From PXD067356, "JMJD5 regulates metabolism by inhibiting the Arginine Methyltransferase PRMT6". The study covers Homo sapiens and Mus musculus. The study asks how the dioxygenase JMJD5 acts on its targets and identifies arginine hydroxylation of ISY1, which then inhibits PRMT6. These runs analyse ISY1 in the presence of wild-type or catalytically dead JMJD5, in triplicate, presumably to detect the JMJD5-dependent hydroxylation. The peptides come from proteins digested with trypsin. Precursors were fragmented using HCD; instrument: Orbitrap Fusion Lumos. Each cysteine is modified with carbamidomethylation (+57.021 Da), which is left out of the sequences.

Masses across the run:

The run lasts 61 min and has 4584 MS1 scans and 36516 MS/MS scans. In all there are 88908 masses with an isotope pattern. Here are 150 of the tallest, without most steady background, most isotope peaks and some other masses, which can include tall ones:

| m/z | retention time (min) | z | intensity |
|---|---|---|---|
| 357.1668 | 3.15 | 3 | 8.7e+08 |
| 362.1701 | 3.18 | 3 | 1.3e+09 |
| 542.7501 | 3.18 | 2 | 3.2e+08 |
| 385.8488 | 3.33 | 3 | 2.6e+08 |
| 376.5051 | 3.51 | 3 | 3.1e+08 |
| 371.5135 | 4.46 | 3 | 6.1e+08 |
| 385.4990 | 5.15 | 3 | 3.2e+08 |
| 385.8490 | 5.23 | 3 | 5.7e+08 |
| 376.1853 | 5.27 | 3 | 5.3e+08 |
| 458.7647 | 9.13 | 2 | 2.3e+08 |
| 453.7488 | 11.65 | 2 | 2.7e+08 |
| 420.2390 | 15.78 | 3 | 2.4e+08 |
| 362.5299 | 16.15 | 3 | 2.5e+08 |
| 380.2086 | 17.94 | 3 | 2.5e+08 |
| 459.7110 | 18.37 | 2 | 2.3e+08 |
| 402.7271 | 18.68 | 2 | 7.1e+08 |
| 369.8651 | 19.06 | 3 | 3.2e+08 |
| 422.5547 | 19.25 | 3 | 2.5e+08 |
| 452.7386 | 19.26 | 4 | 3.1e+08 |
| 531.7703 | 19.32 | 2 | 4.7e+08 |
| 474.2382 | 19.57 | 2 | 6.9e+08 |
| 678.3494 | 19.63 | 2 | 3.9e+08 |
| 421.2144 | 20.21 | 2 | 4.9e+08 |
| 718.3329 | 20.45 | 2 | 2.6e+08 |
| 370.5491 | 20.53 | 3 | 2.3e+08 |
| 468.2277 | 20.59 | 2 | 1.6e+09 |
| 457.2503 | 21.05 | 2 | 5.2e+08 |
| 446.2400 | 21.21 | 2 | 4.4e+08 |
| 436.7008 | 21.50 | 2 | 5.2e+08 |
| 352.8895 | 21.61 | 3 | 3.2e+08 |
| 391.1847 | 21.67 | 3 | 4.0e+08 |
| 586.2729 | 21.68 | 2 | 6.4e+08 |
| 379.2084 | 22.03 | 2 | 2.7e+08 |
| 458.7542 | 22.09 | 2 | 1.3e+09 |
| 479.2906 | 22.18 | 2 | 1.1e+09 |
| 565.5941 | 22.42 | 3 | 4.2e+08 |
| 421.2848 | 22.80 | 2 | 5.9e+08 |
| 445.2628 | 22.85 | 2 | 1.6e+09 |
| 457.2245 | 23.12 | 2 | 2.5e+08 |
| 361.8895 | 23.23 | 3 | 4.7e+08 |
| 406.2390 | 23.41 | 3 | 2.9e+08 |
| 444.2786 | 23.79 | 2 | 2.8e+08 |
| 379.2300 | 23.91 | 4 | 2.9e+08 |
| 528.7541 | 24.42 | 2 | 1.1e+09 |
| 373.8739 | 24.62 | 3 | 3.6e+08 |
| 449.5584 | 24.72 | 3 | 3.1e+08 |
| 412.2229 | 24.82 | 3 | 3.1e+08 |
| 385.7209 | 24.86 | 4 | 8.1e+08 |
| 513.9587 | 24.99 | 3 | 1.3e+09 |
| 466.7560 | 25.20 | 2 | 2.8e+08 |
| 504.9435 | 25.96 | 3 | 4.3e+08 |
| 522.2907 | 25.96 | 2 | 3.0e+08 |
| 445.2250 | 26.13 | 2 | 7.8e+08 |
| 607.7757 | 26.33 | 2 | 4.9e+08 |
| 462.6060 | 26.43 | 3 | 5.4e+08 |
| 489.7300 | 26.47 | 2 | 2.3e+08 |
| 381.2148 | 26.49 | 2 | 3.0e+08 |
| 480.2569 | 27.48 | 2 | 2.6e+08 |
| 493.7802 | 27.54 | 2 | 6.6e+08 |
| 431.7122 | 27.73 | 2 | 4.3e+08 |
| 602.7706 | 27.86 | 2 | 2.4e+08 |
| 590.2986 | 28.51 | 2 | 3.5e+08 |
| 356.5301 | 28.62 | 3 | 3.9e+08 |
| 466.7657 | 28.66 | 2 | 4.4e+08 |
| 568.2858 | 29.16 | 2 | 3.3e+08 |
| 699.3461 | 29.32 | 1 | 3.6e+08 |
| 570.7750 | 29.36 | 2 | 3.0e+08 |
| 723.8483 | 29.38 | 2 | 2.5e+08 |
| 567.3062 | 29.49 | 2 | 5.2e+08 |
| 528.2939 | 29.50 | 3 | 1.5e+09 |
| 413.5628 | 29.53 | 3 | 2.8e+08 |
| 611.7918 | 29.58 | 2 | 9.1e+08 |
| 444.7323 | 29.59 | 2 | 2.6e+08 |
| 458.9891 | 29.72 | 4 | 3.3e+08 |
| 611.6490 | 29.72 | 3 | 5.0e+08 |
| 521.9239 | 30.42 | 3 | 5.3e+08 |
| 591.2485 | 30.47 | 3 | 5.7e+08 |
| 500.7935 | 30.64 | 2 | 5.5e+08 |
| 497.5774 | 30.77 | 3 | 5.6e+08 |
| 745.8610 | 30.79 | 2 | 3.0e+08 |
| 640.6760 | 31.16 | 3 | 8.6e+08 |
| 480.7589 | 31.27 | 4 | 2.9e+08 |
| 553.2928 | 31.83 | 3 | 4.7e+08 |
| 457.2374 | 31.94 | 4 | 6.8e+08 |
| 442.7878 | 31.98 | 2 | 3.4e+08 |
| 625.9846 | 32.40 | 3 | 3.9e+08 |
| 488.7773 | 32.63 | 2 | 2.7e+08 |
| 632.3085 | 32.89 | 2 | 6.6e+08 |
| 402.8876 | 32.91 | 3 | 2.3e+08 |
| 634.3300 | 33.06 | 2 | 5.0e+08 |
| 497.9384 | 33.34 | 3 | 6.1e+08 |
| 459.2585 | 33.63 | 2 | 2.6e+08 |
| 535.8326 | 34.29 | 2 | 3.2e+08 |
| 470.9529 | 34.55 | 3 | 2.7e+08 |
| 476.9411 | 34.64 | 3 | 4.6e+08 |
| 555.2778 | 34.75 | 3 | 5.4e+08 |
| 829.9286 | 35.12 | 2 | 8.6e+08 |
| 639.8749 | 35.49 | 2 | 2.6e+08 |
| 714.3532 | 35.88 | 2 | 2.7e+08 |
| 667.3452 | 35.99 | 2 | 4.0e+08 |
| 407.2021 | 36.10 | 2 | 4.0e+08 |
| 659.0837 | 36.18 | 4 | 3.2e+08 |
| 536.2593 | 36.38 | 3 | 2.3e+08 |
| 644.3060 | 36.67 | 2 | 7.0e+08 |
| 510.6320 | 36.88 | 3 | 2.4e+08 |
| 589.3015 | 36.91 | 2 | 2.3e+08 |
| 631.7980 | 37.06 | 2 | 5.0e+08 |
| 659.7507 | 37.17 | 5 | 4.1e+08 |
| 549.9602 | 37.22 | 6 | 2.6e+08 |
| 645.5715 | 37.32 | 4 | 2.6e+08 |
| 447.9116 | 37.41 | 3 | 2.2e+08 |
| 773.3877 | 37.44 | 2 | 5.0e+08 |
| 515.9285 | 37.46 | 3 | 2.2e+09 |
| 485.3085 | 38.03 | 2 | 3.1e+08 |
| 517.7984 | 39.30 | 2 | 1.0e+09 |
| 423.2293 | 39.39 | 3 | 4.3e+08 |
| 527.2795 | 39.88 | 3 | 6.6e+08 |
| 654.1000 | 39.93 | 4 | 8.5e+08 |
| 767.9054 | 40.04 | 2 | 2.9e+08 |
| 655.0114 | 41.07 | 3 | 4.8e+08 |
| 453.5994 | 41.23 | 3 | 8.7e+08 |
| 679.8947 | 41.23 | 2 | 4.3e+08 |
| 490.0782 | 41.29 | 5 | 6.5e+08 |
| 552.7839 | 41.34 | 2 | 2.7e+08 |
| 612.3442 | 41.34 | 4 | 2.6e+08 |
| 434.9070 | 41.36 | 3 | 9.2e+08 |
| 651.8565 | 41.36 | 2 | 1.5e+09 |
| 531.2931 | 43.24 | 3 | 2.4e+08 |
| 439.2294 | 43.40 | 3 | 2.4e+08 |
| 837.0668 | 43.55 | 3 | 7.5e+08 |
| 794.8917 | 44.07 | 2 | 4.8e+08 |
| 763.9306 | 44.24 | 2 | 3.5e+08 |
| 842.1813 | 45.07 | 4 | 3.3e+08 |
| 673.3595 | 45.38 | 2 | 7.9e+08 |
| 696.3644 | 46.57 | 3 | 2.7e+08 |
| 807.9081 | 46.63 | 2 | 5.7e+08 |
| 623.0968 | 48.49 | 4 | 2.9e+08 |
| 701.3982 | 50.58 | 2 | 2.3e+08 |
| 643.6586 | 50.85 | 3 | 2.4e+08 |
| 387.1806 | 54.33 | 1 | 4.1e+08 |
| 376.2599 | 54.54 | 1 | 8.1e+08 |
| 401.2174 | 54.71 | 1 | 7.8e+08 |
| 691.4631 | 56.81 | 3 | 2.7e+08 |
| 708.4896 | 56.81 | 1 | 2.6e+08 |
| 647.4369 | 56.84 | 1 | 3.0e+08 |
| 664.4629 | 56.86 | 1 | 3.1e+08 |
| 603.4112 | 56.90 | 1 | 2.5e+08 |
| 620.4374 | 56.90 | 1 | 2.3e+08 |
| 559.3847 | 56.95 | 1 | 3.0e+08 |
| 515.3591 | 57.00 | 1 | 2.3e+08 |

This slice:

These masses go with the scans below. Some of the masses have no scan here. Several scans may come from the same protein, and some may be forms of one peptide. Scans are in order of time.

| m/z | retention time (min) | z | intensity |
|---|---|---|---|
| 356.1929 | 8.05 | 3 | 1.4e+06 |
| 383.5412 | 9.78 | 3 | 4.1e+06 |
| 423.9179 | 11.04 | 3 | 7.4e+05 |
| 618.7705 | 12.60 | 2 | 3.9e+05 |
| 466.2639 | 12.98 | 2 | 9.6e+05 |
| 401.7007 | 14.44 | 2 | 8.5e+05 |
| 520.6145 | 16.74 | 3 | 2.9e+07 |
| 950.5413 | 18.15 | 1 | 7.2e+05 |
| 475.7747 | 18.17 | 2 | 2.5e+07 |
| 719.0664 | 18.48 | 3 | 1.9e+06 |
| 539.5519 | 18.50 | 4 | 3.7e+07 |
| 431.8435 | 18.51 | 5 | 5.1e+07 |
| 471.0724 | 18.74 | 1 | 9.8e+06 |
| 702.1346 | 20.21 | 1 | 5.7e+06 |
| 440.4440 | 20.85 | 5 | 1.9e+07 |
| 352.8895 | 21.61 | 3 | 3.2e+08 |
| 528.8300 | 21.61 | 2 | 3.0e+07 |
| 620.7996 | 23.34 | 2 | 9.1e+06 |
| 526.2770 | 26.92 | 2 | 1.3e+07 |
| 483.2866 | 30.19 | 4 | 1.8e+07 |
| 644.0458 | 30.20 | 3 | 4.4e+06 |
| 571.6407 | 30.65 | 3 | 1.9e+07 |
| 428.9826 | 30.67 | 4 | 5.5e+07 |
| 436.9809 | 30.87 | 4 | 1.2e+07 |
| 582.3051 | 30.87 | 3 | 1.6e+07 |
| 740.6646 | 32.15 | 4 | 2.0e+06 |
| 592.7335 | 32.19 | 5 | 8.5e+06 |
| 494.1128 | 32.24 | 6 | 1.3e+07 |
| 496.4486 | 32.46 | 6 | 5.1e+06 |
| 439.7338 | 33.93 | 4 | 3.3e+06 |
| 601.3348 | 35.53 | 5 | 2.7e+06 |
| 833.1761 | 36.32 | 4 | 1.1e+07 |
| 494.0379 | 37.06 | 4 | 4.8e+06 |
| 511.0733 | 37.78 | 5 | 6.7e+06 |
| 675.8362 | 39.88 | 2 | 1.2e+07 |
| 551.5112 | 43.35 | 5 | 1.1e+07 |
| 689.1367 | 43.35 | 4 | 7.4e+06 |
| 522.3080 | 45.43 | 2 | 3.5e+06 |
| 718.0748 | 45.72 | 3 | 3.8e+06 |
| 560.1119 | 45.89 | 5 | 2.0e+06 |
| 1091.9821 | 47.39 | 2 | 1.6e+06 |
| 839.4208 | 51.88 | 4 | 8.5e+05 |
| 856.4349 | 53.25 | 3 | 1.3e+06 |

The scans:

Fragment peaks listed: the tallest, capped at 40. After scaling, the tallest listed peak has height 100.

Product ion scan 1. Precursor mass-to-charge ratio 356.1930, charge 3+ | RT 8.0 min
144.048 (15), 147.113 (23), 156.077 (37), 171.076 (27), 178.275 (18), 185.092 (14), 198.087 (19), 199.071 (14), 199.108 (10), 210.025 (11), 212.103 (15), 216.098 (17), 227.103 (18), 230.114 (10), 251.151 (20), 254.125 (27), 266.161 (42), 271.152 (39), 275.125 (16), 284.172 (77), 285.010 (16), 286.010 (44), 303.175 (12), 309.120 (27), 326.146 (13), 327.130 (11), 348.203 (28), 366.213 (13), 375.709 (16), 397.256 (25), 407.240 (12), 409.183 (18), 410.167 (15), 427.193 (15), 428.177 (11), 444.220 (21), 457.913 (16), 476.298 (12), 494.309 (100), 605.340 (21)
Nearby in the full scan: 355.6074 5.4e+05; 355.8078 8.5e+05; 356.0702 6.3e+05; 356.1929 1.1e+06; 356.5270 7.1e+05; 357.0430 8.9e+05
Peak labels: 147.113: y1, 198.087: b2-H2O, 199.071: b2-NH3, 216.098: b2, 266.161: y2-H2O, 284.172: y2, 303.175: y5-NH3^2+, 326.146: b3-H2O, 327.130: b3-NH3, 348.203: int(PLH), 397.256: y3, 427.193: b4-H2O, 428.177: b4-NH3, 476.298: y4-H2O, 494.309: y4, 605.340: y5-NH3
Rank 1: QSQTQPLHK
Certainty: 99%
Other possibilities: -

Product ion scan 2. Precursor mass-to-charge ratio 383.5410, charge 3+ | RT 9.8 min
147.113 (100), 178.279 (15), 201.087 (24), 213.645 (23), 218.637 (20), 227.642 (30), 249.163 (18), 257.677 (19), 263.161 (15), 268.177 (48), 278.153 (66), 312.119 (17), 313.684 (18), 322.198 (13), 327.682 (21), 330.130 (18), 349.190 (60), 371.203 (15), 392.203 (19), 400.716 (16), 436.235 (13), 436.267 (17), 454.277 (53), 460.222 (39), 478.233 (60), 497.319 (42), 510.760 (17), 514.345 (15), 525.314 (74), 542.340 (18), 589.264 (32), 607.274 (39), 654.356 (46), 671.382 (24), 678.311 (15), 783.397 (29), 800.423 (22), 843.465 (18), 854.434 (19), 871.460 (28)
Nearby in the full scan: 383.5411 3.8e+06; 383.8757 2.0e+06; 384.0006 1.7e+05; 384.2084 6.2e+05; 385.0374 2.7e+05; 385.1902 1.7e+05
Peak labels: 147.113: y1, 201.087: int(AE), 227.642: b4-NH3^2+, 263.161: b5-NH3^2+, 268.177: b2-NH3, 278.153: y2, 312.119: int(AEE-H2O), 327.682: b6-NH3^2+, 330.130: int(AEE), 349.190: y3, 392.203: b7-NH3^2+, 400.716: b7^2+, 436.235: b8^2+, 454.277: b4-NH3, 460.222: y4-H2O, 478.233: y4, 510.760: y9^2+, 514.345: a5, 525.314: b5-NH3, 542.340: b5, 589.264: y5-H2O, 607.274: y5, 654.356: b6-NH3, 671.382: b6, 678.311: y6, 783.397: b7-NH3, 800.423: b7, 843.465: a8, 854.434: b8-NH3, 871.460: b8
Rank 1: KRVSAEEAMK
Certainty: 99%
Other possibilities: -

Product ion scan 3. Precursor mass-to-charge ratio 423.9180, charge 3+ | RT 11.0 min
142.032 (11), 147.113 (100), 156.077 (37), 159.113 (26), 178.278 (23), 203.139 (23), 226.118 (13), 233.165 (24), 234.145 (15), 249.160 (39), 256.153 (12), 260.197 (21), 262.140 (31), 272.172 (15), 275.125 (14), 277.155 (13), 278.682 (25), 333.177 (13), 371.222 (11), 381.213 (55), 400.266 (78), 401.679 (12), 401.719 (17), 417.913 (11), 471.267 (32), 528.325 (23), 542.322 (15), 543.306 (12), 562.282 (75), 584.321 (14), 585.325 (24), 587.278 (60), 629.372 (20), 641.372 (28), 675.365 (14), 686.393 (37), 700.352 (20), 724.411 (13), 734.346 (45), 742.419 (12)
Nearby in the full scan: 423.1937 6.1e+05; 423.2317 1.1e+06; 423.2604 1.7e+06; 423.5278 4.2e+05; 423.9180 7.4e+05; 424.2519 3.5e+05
Peak labels: 147.113: y1, 159.113: a2, 256.153: y4-NH3^2+, 400.266: y3, 417.913: precursor-H2O^3+, 471.267: b4, 528.325: y4, 542.322: y9^2+, 629.372: y5, 641.372: b6, 686.393: y6, 724.411: b7-H2O, 742.419: b7
Rank 1: SVRQIGTQPRK
Certainty: 99%
Other possibilities: -

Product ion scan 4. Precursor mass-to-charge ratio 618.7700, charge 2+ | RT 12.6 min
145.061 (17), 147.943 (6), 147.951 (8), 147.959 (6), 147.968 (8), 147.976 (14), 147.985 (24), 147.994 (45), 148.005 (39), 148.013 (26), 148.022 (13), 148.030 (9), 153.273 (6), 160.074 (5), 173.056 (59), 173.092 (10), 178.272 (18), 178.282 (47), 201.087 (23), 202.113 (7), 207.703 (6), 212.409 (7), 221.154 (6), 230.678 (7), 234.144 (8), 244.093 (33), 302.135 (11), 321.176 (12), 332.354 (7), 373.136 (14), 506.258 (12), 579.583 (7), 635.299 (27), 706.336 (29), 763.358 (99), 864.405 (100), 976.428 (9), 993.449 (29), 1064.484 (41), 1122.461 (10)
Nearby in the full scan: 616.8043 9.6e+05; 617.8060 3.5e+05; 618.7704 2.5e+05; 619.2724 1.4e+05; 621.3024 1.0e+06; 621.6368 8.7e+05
Peak labels: 145.061: a1, 173.056: b1, 173.092: int(AE-CO), 201.087: int(AE), 234.144: y2, 244.093: b2, 302.135: int(AET), 321.176: y3, 373.136: b3, 506.258: y5, 635.299: y6, 706.336: y7, 763.358: y8, 864.405: y9, 976.428: y10-NH3, 993.449: y10, 1064.484: y11
Rank 1: [Carbamyl]-EAETGAENASSK
Certainty: 90%
Other possibilities: -

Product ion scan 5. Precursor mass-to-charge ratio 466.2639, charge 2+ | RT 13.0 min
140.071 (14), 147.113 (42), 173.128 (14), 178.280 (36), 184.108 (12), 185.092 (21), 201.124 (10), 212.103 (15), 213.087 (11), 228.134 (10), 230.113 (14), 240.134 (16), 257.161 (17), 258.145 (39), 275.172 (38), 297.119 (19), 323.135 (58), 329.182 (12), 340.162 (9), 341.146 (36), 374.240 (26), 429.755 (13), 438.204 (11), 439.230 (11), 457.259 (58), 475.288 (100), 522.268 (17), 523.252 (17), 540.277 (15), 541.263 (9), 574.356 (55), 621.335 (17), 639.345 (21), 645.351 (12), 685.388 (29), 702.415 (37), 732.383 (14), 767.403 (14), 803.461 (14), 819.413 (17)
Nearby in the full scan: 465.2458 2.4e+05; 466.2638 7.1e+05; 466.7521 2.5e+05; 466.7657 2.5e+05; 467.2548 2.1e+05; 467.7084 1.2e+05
Peak labels: 147.113: y1, 173.128: int(VT-CO), 201.124: int(VT), 212.103: b2-H2O, 213.087: b2-NH3, 228.134: int(QV), 230.113: b2, 257.161: y2-H2O, 258.145: y2-NH3, 275.172: y2, 329.182: int(TQV), 340.162: b3-H2O, 341.146: b3-NH3, 374.240: y3, 439.230: b4-H2O, 457.259: precursor-H2O^2+, 475.288: y4, 540.277: b5-H2O, 541.263: b5-NH3, 574.356: y5, 639.345: b6-H2O, 685.388: y6-NH3, 702.415: y6, 767.403: b7-H2O, 803.461: y7
Rank 1: QTQVTVQK
Certainty: 99%
Other possibilities: -

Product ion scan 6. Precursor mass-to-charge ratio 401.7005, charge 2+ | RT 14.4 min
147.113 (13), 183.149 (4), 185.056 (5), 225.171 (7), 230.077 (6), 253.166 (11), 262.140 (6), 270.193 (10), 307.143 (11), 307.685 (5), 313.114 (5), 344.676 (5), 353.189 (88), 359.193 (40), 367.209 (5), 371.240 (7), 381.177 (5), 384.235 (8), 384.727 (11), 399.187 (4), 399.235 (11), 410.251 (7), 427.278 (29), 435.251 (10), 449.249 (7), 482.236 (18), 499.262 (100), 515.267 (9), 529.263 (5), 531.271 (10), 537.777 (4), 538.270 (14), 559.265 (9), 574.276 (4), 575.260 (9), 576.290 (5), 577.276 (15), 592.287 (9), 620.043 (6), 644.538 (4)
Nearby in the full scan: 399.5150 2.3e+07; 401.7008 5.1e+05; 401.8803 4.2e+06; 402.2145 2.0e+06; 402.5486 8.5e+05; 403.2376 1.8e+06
Peak labels: 147.113: y1, 230.077: b2, 262.140: y2, 313.114: b3-H2O, 359.193: y3
Rank 1: DNTIPDK
Certainty: 90%
Other possibilities: -

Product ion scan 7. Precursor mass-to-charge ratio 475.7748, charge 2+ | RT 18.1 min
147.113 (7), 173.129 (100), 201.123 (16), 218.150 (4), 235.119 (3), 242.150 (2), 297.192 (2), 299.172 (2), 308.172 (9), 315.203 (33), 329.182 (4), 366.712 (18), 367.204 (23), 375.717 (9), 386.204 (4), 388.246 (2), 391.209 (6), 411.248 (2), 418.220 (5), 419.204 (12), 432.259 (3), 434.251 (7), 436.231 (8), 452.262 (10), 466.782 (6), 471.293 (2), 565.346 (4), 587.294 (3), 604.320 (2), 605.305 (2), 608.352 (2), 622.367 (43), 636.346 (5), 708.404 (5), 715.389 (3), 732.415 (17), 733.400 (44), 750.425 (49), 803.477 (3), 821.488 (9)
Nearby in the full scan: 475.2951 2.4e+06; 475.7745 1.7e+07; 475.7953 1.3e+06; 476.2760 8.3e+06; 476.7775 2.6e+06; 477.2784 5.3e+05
Peak labels: 147.113: y1, 173.129: a2, 201.123: b2, 218.150: y2, 235.119: int(HP), 242.150: int(IQ), 297.192: y3-H2O, 299.172: int(IQG), 308.172: int(GIH), 315.203: y3, 329.182: b3, 367.204: b7^2+, 375.717: y7^2+, 386.204: b4, 432.259: y8^2+, 434.251: y4-H2O, 436.231: int(QGIH), 452.262: y4, 565.346: y5, 608.352: a6, 622.367: y6, 636.346: b6, 715.389: b7-H2O, 733.400: b7, 750.425: y7
Rank 1: SIQGIHPAK
Certainty: 99%
Other possibilities: -

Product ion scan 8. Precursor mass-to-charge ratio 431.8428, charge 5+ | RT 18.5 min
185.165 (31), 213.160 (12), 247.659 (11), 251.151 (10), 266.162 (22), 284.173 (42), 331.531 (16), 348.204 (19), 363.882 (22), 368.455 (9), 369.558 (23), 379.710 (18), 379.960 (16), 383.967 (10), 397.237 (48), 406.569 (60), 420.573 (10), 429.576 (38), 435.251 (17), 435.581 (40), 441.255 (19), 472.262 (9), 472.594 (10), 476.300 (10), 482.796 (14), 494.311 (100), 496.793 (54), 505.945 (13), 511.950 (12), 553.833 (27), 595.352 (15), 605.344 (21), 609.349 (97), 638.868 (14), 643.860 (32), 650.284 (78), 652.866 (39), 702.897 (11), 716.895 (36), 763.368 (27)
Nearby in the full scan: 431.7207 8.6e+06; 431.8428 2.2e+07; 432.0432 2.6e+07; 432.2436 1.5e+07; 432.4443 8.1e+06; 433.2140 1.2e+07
Peak labels: 247.659: y4^2+, 251.151: b2, 266.162: y2-H2O, 284.173: y2, 331.531: b8^3+, 348.204: int(PLH), 363.882: b9^3+, 406.569: b10^3+, 435.581: b11^3+, 476.300: y4-H2O, 494.311: y4, 496.793: b8^2+, 511.950: b13^3+, 605.344: y5-NH3, 609.349: b10^2+, 643.860: b11-H2O^2+, 652.866: b11^2+, 716.895: b12^2+
Rank 1: HLRQTRTVPQSQTQPLHK
Certainty: 99%
Other possibilities: -

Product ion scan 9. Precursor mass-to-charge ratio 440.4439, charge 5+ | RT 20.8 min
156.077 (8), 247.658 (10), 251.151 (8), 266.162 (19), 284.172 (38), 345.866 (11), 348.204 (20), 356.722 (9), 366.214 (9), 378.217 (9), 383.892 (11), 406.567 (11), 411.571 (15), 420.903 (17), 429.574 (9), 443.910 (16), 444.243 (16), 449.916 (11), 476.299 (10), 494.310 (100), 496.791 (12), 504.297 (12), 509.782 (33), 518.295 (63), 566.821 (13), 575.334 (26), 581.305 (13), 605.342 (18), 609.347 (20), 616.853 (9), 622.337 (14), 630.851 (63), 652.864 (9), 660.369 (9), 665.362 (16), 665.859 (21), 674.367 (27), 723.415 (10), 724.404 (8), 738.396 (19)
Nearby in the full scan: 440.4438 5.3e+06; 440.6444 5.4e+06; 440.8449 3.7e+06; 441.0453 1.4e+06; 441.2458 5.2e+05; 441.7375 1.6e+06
Peak labels: -
Rank 1: unknown

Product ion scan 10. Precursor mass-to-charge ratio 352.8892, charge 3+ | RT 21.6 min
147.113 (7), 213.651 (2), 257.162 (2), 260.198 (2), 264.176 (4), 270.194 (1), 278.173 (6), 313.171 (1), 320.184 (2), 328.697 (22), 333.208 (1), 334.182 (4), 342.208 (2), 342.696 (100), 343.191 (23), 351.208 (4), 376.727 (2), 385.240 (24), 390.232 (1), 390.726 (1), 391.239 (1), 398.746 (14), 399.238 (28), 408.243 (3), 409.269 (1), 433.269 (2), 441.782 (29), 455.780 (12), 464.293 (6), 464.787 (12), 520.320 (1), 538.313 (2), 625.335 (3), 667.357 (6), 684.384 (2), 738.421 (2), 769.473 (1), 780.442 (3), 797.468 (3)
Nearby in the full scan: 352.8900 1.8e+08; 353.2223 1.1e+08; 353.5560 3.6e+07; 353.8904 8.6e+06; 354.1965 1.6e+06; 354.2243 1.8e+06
Peak labels: 147.113: y1, 213.651: b3^2+, 260.198: y2, 270.194: b2, 278.173: b4^2+, 334.182: b5-NH3^2+, 342.696: b5^2+, 390.232: b6-H2O^2+, 390.726: b6-NH3^2+, 399.238: b6^2+, 409.269: b3-NH3, 455.780: b7^2+, 538.313: b4-NH3, 667.357: b5-NH3, 684.384: b5, 769.473: a6, 780.442: b6-NH3, 797.468: b6
Rank 1: RLREEILK
Certainty: 85%
Other possibilities: RLREELLK (confidence 10%)

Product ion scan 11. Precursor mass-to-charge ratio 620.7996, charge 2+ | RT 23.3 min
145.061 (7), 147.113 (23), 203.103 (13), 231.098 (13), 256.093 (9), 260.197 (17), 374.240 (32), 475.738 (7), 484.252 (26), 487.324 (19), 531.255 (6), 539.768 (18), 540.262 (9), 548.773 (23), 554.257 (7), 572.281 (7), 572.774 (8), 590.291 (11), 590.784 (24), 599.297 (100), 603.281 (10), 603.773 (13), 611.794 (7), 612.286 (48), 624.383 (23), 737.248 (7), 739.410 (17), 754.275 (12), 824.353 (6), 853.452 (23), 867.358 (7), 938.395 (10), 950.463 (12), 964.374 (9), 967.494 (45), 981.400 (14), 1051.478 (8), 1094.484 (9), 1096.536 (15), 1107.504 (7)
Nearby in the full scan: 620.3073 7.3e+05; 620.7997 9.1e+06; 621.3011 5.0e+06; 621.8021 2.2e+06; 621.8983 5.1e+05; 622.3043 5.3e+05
Peak labels: 145.061: b1, 147.113: y1, 256.093: b2-H2O, 260.197: y2, 374.240: y3, 475.738: y8-NH3^2+, 484.252: y8^2+, 487.324: y4, 539.768: y9-H2O^2+, 540.262: y9-NH3^2+, 548.773: y9^2+, 611.794: precursor-H2O^2+, 612.286: precursor-NH3^2+, 624.383: y5, 737.248: b6-NH3, 739.410: y6, 754.275: b6, 853.452: y7, 867.358: b7, 950.463: y8-NH3, 964.374: b8-NH3, 967.494: y8, 981.400: b8, 1094.484: b9, 1096.536: y9
Rank 1: [Carbamyl]-TENNDHINLK
Certainty: 85%
Other possibilities: another sequence or form (confidence 15%)

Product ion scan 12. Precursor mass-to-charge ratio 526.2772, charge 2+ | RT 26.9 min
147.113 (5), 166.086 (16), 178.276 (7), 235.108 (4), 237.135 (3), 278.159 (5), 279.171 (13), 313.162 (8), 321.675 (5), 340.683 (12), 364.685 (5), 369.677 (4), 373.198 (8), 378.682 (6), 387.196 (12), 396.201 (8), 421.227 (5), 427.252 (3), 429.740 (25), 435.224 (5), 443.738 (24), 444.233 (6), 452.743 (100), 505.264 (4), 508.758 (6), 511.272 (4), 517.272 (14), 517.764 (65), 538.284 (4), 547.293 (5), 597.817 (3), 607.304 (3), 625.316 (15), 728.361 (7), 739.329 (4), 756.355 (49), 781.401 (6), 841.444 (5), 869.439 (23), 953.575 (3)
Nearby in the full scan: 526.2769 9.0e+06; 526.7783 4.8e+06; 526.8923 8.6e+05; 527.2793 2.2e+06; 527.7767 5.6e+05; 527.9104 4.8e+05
Peak labels: 166.086: y1, 278.159: b4^2+, 279.171: y2, 313.162: b5-NH3^2+, 321.675: b5^2+, 378.682: b6-NH3^2+, 387.196: b6^2+, 427.252: b3, 435.224: b7-NH3^2+, 443.738: b7^2+, 517.272: precursor-H2O^2+, 517.764: precursor-NH3^2+, 538.284: b4-NH3, 625.316: b5-NH3, 756.355: b6-NH3, 781.401: y6, 869.439: b7-NH3
Rank 1: NRRQSMLF
Certainty: 98%
Other possibilities: -

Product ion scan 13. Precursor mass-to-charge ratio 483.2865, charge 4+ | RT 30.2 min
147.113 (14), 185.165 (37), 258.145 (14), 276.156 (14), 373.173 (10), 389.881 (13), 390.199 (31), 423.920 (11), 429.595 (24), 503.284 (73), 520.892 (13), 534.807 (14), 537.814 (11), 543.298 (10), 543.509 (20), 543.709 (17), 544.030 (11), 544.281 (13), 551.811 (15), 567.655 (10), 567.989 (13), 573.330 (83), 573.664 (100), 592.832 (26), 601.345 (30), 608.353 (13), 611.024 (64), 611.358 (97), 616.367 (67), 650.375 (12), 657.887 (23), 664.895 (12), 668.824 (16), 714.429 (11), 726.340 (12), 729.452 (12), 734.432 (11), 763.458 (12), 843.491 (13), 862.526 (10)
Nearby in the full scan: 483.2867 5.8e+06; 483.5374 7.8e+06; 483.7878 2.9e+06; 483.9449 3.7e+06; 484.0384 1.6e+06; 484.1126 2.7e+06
Peak labels: 147.113: y1, 185.165: a2, 258.145: y2-H2O, 276.156: y2, 373.173: y3-NH3, 390.199: y3, 503.284: y4, 534.807: y9^2+, 573.330: y14^3+, 573.664: y14^3+ 13C, 592.832: b10-NH3^2+, 601.345: b10^2+, 611.024: y15^3+, 611.358: y15^3+ 13C, 616.367: y5, 657.887: b11^2+, 714.429: b12^2+, 729.452: y6, 734.432: b6, 843.491: y7, 862.526: b7
Rank 1: VLHRDLKPQNLLINEK
Certainty: 99%
Other possibilities: -

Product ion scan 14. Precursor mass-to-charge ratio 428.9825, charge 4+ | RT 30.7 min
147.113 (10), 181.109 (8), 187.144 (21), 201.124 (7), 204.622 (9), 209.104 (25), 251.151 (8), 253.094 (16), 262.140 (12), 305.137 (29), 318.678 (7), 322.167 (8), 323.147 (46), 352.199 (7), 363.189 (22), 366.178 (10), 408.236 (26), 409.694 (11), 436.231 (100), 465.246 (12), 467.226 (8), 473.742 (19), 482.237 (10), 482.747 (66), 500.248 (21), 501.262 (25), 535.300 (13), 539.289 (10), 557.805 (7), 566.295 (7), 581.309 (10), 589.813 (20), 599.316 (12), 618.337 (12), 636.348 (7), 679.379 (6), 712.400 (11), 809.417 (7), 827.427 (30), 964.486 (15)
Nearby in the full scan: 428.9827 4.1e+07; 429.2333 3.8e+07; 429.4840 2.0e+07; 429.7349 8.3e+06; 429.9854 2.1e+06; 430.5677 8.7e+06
Peak labels: 147.113: y1, 181.109: a2, 201.124: int(VT), 209.104: b2, 251.151: int(LH), 253.094: int(HD), 262.140: y2, 305.137: b3-H2O, 318.678: b6^2+, 322.167: y8^3+, 323.147: b3, 352.199: int(TLH), 363.189: y3, 366.178: int(LHD), 408.236: a4, 436.231: b4, 465.246: int(HDIV), 467.226: int(TLHD), 473.742: y8-H2O^2+, 482.237: y4-H2O, 482.747: y8^2+, 500.248: y4, 501.262: b9^2+, 535.300: b5, 539.289: y9^2+, 557.805: b10^2+, 581.309: y5-H2O, 589.813: y10^2+, 599.316: y5, 618.337: b6-H2O, 636.348: b6, 712.400: y6, 809.417: y7-H2O, 827.427: y7, 964.486: y8
Rank 1: HANIVTLHDIVHTDK
Certainty: 99%
Other possibilities: -

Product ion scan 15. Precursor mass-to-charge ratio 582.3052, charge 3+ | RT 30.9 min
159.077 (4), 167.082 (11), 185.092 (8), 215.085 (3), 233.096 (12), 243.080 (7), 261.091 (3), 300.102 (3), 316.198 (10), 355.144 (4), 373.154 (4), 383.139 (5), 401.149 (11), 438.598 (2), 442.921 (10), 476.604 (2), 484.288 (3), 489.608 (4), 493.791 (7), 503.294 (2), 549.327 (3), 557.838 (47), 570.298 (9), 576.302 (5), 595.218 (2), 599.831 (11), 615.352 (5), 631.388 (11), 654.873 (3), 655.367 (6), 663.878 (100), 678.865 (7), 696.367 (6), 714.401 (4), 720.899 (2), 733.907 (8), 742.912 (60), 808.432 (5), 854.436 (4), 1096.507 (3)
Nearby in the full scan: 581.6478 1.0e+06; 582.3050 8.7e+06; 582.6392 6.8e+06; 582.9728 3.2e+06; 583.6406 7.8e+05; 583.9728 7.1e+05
Peak labels: 159.077: int(GT), 233.096: a2, 243.080: b2-H2O, 261.091: b2, 300.102: b3-H2O, 316.198: y5^2+, 401.149: b4-H2O, 476.604: y12^3+, 484.288: int(DVRI), 549.327: y9-NH3^2+, 557.838: y9^2+, 576.302: precursor-H2O^3+, 615.352: y10^2+, 631.388: y5, 654.873: y11-H2O^2+, 655.367: y11-NH3^2+, 663.878: y11^2+, 696.367: int(PDVRID), 714.401: y12^2+, 733.907: y13-H2O^2+, 742.912: y13^2+, 808.432: y14^2+, 1096.507: b10-H2O
Rank 1: EMGTPDVRIDTRLNK
Certainty: 99%
Other possibilities: -

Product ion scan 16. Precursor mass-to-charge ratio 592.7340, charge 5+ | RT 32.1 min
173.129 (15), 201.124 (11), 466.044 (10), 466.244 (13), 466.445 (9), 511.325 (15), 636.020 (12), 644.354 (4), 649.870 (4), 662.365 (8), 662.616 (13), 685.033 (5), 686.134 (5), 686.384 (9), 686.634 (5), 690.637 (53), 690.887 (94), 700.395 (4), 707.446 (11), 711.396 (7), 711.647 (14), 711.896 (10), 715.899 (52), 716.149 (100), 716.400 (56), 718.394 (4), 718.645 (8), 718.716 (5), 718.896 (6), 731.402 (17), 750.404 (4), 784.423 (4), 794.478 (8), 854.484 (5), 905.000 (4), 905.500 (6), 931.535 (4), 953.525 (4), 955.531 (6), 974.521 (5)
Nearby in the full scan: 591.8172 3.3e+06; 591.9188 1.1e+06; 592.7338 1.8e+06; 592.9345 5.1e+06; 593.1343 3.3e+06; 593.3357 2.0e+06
Peak labels: 173.129: a2, 201.124: b2, 511.325: y5, 636.020: y19^3+, 707.446: y7, 731.402: y15^2+, 794.478: y8, 905.000: y18^2+, 905.500: y18^2+ 13C, 931.535: y9, 953.525: y19^2+
Rank 1: VTLTRGGLQQPPHLPAGPHAHSPVPPGIK
Certainty: 90%
Other possibilities: -

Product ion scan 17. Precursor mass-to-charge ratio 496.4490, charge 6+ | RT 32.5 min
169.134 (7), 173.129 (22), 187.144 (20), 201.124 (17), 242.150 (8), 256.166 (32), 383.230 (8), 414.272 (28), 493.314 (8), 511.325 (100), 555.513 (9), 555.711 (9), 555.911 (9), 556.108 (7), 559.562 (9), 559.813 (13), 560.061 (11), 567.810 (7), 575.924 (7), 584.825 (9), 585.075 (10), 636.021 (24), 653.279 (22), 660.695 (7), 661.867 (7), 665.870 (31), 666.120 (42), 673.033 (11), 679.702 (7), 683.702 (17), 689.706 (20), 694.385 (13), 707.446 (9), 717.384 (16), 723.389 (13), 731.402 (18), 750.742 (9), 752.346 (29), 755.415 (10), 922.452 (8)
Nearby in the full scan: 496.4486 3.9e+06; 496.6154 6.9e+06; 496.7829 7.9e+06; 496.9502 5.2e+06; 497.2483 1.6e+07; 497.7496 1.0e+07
Peak labels: 173.129: a2, 201.124: b2, 256.166: y5^2+, 414.272: y4, 511.325: y5, 636.021: y19^3+, 707.446: y7, 731.402: y15^2+
Rank 1: VTLTR[Methyl]GGLQQPPHLPAGPHAHSPVPPGIK
Certainty: 30%
Other possibilities: another sequence or form (confidence 70%)

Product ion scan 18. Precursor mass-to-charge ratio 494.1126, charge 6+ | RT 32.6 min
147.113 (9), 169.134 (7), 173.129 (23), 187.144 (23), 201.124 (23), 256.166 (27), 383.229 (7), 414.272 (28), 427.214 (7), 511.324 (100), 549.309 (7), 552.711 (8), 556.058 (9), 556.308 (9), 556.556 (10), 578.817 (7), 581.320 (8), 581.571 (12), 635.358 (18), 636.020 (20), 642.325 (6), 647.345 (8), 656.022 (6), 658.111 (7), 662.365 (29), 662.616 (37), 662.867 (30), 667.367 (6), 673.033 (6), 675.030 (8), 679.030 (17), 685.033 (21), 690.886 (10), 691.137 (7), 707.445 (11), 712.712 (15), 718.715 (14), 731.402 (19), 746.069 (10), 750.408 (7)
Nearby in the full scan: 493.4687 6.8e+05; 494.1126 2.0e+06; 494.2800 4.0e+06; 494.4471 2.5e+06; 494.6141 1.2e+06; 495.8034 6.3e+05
The same neutral mass as scan 16, at another charge and at about the same time. Shared peaks include scan 16's b2, y5, y7, y15^2+ and y19^3+.
Peak labels: 147.113: y1, 173.129: a2, 201.124: b2, 256.166: y5^2+, 414.272: y4, 511.324: y5, 636.020: y19^3+, 707.445: y7, 731.402: y15^2+
Rank 1: VTLTRGGLQQPPHLPAGPHAHSPVPPGIK
Certainty: 90%
Other possibilities: -

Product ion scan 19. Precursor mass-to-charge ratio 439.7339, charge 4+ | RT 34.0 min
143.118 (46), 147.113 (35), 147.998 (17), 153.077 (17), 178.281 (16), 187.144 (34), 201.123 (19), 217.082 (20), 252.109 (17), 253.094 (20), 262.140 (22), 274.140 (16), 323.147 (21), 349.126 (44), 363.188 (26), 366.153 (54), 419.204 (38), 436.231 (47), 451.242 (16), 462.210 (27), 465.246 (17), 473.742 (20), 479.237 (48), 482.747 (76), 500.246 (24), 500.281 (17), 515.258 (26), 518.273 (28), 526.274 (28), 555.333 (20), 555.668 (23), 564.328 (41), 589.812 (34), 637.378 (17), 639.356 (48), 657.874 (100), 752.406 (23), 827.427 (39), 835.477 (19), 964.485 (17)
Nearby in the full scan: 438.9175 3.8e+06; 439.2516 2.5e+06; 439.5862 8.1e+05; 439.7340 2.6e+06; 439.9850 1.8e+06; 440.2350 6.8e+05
Against scan 14, this peptide measures about 43.01 Da heavier. Shared peaks include scan 14's y1, y2, y3, y4, y7, y8, y8^2+ and y10^2+. Shifted by that mass: scan 14's b2 to 252.109, b3 to 366.153, b4 to 479.237.
Peak labels: 147.113: y1, 153.077: a1, 201.123: int(VT), 217.082: int(TD), 252.109: b2, 253.094: int(HD), 262.140: y2, 349.126: b3-NH3, 363.188: y3, 366.153: b3, 451.242: a4, 462.210: b4-NH3, 465.246: int(HDIV), 473.742: y8-H2O^2+, 479.237: b4, 482.747: y8^2+, 500.246: y4, 589.812: y10^2+, 827.427: y7, 964.485: y8
Rank 1: [Carbamyl]-HANIVTLHDIVHTDK
Certainty: 85%
Other possibilities: another sequence or form (confidence 15%)

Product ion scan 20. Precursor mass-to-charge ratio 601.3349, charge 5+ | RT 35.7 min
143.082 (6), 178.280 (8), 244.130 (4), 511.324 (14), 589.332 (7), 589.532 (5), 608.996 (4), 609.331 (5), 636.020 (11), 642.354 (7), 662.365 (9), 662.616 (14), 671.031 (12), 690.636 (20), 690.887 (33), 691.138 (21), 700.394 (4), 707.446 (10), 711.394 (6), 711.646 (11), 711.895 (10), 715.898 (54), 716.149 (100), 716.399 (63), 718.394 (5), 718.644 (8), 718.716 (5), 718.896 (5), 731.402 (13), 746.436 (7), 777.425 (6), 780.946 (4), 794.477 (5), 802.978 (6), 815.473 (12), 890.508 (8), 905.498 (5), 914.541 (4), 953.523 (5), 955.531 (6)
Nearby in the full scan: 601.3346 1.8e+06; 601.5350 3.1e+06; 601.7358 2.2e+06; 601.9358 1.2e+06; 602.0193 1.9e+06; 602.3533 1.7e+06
Peak labels: 143.082: b1, 244.130: b2, 511.324: y5, 636.020: y19^3+, 707.446: y7, 731.402: y15^2+, 794.477: y8, 953.523: y19^2+
Rank 1: [Carbamyl]-VTLTRGGLQQPPHLPAGPHAHSPVPPGIK
Certainty: 30%
Other possibilities: another sequence or form (confidence 70%)

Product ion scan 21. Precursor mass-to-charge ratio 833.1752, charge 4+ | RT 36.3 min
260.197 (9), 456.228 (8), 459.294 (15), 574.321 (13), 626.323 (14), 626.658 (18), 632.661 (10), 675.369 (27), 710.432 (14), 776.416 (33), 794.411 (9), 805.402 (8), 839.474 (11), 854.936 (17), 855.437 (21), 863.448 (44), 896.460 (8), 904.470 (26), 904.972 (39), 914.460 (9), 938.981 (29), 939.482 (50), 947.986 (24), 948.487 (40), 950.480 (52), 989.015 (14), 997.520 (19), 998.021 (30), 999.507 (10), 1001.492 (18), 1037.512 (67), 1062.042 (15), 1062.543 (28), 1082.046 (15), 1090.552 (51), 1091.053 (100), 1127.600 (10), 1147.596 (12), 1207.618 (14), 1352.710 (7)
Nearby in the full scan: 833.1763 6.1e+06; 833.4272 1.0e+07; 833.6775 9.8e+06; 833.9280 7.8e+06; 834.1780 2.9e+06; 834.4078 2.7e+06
Peak labels: 260.197: y2, 456.228: int(PCVV), 459.294: y4, 574.321: y5, 675.369: y6, 710.432: b6, 776.416: y7, 805.402: b13^2+, 839.474: b7, 854.936: b14^2+, 855.437: b14^2+ 13C, 863.448: y8, 904.470: b15^2+, 904.972: b15^2+ 13C, 938.981: b16-H2O^2+, 939.482: b16-H2O^2+ 13C, 947.986: b16^2+, 948.487: b16^2+ 13C, 950.480: y9, 989.015: b17-NH3^2+, 997.520: b17^2+, 998.021: b17^2+ 13C, 999.507: b8, 1037.512: y10, 1062.042: b18^2+, 1062.543: b18^2+ 13C, 1082.046: b19-NH3^2+, 1090.552: b19^2+, 1091.053: b19^2+ 13C, 1127.600: b9, 1207.618: y12, 1352.710: b11
Rank 1: QNLRVVECKPQPCVVSVEGLSSSTTDAQLK
Certainty: 99%
Other possibilities: -

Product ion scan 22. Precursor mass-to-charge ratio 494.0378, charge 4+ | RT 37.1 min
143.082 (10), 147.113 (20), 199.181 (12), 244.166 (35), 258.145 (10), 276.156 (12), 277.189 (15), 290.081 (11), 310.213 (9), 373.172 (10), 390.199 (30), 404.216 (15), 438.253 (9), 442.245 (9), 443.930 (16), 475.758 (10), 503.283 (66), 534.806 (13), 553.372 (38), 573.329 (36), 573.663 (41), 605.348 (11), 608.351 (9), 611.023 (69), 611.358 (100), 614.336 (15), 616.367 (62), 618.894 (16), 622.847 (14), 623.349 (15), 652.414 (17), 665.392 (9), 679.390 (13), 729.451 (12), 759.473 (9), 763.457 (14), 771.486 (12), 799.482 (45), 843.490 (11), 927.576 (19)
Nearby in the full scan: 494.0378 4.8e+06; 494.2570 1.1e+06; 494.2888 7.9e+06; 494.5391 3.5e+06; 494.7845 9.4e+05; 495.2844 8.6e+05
Relative to scan 13, this peptide measures about 43.01 Da heavier. Shared peaks include that scan's y3, y4, y5, y6, y7, y9^2+, y14^3+ and y15^3+. Shifted by that mass, divided by the ion's charge: that scan's b10^2+ to 622.847, b11^2+ to 679.390.
Peak labels: 143.082: b1, 147.113: y1, 258.145: y2-H2O, 276.156: y2, 373.172: y3-NH3, 390.199: y3, 503.283: y4, 534.806: y9^2+, 573.329: y14^3+, 573.663: y14^3+ 13C, 611.023: y15^3+, 611.358: y15^3+ 13C, 614.336: b10-NH3^2+, 616.367: y5, 622.847: b10^2+, 623.349: b10^2+ 13C, 679.390: b11^2+, 729.451: y6, 843.490: y7
Rank 1: [Carbamyl]-VLHRDLKPQNLLINEK
Certainty: 60%
Other possibilities: another sequence or form (confidence 40%)

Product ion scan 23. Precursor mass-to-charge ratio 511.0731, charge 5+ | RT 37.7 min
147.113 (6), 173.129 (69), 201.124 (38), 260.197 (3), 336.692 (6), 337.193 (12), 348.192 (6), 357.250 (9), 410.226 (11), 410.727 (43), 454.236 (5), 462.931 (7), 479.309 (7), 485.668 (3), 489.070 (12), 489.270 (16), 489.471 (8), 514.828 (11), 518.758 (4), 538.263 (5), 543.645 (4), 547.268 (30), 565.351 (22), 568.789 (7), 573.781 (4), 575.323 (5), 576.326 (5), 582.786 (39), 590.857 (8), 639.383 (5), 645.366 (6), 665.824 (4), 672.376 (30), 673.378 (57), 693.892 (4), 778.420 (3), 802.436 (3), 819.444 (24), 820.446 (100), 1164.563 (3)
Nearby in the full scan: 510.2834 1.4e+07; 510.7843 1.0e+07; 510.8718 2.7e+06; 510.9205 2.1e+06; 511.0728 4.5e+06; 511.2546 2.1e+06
Peak labels: 147.113: y1, 260.197: y2, 454.236: b7^2+, 462.931: y12^3+, 479.309: y8^2+, 514.828: y9^2+, 518.758: b8^2+, 538.263: b9-H2O^2+, 547.268: b9^2+, 565.351: y10^2+, 573.781: b10-H2O^2+, 582.786: b10^2+, 645.366: y11^2+, 693.892: y12^2+, 778.420: b6, 1164.563: b10
Rank 1: EIRLEHEEGAPCTAIREVSLLK with an M+1 precursor
Certainty: 99%
Other possibilities: -

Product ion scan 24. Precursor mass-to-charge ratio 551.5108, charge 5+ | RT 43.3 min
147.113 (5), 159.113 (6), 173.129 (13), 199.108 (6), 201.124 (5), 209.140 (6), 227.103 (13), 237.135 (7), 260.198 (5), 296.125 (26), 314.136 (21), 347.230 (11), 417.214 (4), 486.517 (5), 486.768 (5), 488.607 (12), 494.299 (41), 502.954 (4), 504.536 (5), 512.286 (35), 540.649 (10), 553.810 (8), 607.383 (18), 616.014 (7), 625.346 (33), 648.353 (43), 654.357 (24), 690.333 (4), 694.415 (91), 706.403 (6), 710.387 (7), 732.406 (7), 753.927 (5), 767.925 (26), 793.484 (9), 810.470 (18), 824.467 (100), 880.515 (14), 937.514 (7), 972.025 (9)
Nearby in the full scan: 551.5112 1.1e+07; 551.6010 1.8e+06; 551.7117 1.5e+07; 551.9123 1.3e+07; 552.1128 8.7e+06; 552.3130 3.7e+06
Peak labels: 147.113: y1, 173.129: int(SL-CO), 199.108: int(PE-CO), 201.124: int(SL), 209.140: a2, 227.103: int(PE), 237.135: b2, 260.198: y2, 296.125: int(PES-H2O), 314.136: int(PES), 347.230: y3, 488.607: b12^3+, 494.299: y4, 512.286: b13^3+, 553.810: y10^2+, 607.383: y5, 625.346: b16^3+, 654.357: b17^3+, 694.415: y6, 732.406: b12^2+, 767.925: b13^2+, 793.484: y7, 824.467: b14^2+, 880.515: y8, 937.514: b16^2+, 972.025: b17-H2O^2+
Rank 1: HVYFRSLGPRIHALPESVSIFSLK
Certainty: 99%
Other possibilities: -

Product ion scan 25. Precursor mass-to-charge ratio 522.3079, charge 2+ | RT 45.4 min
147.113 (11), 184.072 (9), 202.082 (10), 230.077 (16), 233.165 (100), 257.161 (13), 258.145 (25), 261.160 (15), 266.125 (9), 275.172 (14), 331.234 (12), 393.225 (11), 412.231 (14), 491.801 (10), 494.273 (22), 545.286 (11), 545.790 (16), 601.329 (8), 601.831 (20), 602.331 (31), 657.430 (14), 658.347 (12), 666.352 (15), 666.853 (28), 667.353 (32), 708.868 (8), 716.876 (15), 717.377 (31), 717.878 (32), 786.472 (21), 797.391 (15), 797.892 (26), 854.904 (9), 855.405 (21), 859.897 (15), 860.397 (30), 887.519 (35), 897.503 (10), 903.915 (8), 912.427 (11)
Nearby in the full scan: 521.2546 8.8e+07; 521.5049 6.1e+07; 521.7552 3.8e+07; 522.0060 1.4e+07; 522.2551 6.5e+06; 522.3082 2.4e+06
Peak labels: 147.113: y1, 258.145: b2, 331.234: y3, 657.430: y6, 786.472: y7, 887.519: y8, 897.503: b8
Rank 1: [Carbamyl]-LTENLVALK
Certainty: 85%
Other possibilities: another sequence or form (confidence 15%)

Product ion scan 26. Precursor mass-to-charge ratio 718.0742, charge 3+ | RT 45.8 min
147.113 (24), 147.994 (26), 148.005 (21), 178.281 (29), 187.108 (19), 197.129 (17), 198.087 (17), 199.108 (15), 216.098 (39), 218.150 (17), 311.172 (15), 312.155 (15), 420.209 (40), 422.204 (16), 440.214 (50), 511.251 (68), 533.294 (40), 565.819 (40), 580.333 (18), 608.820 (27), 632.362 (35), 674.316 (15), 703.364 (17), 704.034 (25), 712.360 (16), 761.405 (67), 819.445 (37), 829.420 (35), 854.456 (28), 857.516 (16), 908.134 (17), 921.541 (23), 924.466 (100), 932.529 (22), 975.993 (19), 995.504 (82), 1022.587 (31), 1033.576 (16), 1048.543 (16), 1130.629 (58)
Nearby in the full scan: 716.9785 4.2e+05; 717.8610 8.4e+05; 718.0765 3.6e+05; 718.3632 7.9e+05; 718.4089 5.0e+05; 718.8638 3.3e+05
Peak labels: 147.113: y1, 565.819: y10^2+, 819.445: y7, 921.541: b9, 932.529: y8, 1022.587: b10, 1033.576: y9, 1130.629: y10
Rank 1: GKPIVETPVTPTITTLLDEK
Certainty: 90%
Other possibilities: -

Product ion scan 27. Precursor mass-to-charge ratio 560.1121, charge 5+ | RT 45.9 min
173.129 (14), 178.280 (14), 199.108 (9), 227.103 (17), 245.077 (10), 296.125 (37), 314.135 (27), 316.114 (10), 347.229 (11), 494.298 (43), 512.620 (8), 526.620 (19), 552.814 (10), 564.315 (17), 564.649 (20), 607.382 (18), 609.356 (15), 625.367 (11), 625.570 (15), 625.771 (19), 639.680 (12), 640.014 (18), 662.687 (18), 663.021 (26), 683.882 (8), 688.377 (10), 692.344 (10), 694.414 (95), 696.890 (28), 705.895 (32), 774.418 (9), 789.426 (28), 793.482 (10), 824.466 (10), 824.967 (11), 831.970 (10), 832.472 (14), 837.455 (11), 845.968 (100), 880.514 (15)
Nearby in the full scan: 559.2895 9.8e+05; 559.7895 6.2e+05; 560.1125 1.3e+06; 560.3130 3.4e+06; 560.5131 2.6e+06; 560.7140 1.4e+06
Peak labels: -
Rank 1: no reliable match

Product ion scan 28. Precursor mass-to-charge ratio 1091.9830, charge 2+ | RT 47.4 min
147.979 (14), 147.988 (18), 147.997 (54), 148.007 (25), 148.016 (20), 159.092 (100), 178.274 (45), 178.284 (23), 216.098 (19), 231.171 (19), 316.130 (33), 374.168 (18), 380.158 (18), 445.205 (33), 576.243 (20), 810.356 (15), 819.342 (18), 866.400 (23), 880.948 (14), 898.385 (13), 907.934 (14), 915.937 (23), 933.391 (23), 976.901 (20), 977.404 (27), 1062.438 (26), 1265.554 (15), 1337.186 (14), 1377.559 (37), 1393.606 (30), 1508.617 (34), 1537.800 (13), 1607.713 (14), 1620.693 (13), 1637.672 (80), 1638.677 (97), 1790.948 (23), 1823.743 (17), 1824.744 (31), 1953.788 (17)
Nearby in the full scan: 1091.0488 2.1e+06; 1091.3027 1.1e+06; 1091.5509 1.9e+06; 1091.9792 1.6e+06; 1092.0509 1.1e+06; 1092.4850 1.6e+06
Peak labels: 159.092: immonium W, 231.171: y2, 374.168: b4, 445.205: b5, 576.243: b6, 810.356: b8, 819.342: b15^2+, 976.901: b17^2+, 977.404: b17^2+ 13C, 1393.606: b13, 1508.617: b14, 1607.713: y13, 1637.672: b15, 1638.677: b15 13C, 1823.743: b16, 1824.744: b16 13C
Rank 1: SSQAAMPHPEDLEDEWEVI
Certainty: 99%
Other possibilities: -

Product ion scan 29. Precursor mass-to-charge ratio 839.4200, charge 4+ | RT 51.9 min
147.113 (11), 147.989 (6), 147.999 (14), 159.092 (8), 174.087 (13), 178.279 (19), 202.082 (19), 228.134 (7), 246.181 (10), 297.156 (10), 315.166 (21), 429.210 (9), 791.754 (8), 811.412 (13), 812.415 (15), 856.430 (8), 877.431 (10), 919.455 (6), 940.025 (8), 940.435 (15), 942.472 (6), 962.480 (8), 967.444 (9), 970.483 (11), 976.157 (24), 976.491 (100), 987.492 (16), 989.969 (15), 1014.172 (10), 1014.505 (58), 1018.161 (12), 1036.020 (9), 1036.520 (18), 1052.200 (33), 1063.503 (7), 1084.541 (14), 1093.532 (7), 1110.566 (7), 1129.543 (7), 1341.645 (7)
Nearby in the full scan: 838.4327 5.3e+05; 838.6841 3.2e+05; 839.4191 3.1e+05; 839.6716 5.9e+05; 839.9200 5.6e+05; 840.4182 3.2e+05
Peak labels: 147.113: y1, 159.092: immonium W, 174.087: a2, 202.082: b2, 246.181: y2, 297.156: b3-H2O, 315.166: b3, 429.210: b4, 877.431: y15^2+, 962.480: y17^2+, 976.157: y25^3+, 1014.172: y26^3+, 1036.020: y18^2+, 1036.520: y18^2+ 13C, 1093.532: y19^2+
Rank 1: NSLNPTWRSLDFGIMPDRLDTSVSCFVVK
Certainty: 90%
Other possibilities: -

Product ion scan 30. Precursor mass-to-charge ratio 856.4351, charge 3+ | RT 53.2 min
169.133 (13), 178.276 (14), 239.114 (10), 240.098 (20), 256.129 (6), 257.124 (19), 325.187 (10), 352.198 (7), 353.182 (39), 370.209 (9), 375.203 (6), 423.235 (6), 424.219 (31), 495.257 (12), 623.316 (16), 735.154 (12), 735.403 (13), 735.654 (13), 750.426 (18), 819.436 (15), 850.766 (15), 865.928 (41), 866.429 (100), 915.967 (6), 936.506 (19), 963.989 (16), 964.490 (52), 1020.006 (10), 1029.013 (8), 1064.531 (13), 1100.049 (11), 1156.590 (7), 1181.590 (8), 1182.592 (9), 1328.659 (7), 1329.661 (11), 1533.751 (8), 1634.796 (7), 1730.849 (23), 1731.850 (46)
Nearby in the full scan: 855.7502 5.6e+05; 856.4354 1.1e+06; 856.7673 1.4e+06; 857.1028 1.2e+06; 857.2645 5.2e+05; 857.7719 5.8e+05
Peak labels: 239.114: b2-H2O, 240.098: b2-NH3, 256.129: int(PTG), 257.124: b2, 352.198: b3-H2O, 353.182: b3-NH3, 370.209: b3, 423.235: b4-H2O, 424.219: b4-NH3, 495.257: b5-NH3, 623.316: b6-H2O, 750.426: y7, 819.436: b8-H2O, 850.766: precursor-NH3^3+, 865.928: y15^2+, 936.506: y8, 963.989: y17^2+, 1020.006: y18-NH3^2+, 1181.590: y10, 1182.592: y10 13C, 1328.659: y11, 1329.661: y11 13C, 1730.849: y15, 1731.850: y15 13C
Rank 1: QQLAAEPVPTGFFNMWGFGRVSK
Certainty: 90%
Other possibilities: -

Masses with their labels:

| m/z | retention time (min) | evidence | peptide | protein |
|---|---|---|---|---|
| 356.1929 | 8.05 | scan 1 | QSQTQPLHK | RBM33 |
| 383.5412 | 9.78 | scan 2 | KRVSAEEAMK | CDK17 |
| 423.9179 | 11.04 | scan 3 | SVRQIGTQPRK | TECPR2 |
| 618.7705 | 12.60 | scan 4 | [Carbamyl]-EAETGAENASSK | GAK |
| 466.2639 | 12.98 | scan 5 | QTQVTVQK | UVRAG |
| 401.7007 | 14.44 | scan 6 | DNTIPDK | CDC25C |
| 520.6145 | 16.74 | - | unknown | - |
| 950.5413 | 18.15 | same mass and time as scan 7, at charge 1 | SIQGIHPAK | RBM33 |
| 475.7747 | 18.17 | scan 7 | SIQGIHPAK | RBM33 |
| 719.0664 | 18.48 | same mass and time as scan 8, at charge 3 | HLRQTRTVPQSQTQPLHK | RBM33 |
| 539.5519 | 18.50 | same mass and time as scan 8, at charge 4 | HLRQTRTVPQSQTQPLHK | RBM33 |
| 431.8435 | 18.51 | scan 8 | HLRQTRTVPQSQTQPLHK | RBM33 |
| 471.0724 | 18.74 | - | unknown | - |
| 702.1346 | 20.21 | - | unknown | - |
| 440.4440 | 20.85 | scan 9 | unknown | - |
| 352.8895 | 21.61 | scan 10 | RLREEILK | RBM33 (or a close relative) |
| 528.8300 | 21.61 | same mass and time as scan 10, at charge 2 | RLREEILK | RBM33 (or a close relative) |
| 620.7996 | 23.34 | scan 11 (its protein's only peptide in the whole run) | [Carbamyl]-TENNDHINLK | SUMO2 (rests on one peptide) |
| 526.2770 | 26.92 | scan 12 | NRRQSMLF | CDK17 |
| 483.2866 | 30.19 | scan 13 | VLHRDLKPQNLLINEK | CDK17 |
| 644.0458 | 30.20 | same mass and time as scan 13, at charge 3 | VLHRDLKPQNLLINEK | CDK17 |
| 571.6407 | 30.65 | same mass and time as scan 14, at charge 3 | HANIVTLHDIVHTDK | CDK17 |
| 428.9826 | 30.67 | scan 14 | HANIVTLHDIVHTDK | CDK17 |
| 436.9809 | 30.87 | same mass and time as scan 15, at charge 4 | EMGTPDVRIDTRLNK | RPL31 |
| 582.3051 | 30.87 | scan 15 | EMGTPDVRIDTRLNK | RPL31 |
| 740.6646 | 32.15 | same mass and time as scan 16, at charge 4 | VTLTRGGLQQPPHLPAGPHAHSPVPPGIK | RBM33 |
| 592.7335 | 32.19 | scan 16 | VTLTRGGLQQPPHLPAGPHAHSPVPPGIK | RBM33 |
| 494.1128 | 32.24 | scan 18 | VTLTRGGLQQPPHLPAGPHAHSPVPPGIK | RBM33 |
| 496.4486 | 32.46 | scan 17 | VTLTR[Methyl]GGLQQPPHLPAGPHAHSPVPPGIK (only a guess) | RBM33, if the peptide is right |
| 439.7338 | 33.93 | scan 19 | [Carbamyl]-HANIVTLHDIVHTDK | CDK17 |
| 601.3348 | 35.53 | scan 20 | [Carbamyl]-VTLTRGGLQQPPHLPAGPHAHSPVPPGIK (only a guess) | RBM33, if the peptide is right |
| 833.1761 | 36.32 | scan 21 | QNLRVVECKPQPCVVSVEGLSSSTTDAQLK | RBM33 |
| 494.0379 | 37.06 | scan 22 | [Carbamyl]-VLHRDLKPQNLLINEK (uncertain) | CDK17, if the peptide is right |
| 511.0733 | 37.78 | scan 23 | EIRLEHEEGAPCTAIREVSLLK with an M+1 precursor | CDK17 (or a close relative) |
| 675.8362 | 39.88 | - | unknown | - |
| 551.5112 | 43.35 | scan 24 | HVYFRSLGPRIHALPESVSIFSLK | CDK17 |
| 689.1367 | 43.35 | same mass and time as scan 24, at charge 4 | HVYFRSLGPRIHALPESVSIFSLK | CDK17 |
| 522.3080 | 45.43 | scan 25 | [Carbamyl]-LTENLVALK | CDK17 (or a close relative) |
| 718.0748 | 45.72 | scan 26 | GKPIVETPVTPTITTLLDEK | TSHZ3 |
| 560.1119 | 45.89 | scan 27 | unknown | - |
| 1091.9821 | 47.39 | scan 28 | SSQAAMPHPEDLEDEWEVI | TECPR2 |
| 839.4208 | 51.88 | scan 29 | NSLNPTWRSLDFGIMPDRLDTSVSCFVVK | UVRAG |
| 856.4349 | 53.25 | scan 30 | QQLAAEPVPTGFFNMWGFGRVSK | WDR41 |

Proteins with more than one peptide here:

- Scans 1, 7, 8, 10, 16, 18 and 21: 6 peptides of RNA-binding protein 33 (RBM33, Q96EV2). These scans cover residues 799-806, 912-929, 1024-1061 and 1086-1115 of its 1170 residues. 1 of the peptides could also come from a close relative. Scans 17 and 20 may belong here too.
- Scans 2, 12, 13, 14, 19, 23, 24 and 25: 7 peptides of Cyclin-dependent kinase 17 (CDK17, Q00537). These scans cover residues 213-243, 247-261, 309-324, 460-493 and 516-523 of its 523 residues. 2 of the peptides could also come from a close relative. Scan 22 may belong here too.
- Scans 3 and 28: 2 peptides of Tectonin beta-propeller repeat-containing protein 2 (TECPR2, O15040). These scans cover residues 202-212 and 1393-1411 of its 1411 residues.
- Scans 5 and 29: 2 peptides of UV radiation resistance-associated gene protein (UVRAG, Q9P2Y5). These scans cover residues 88-116 and 208-215 of its 699 residues.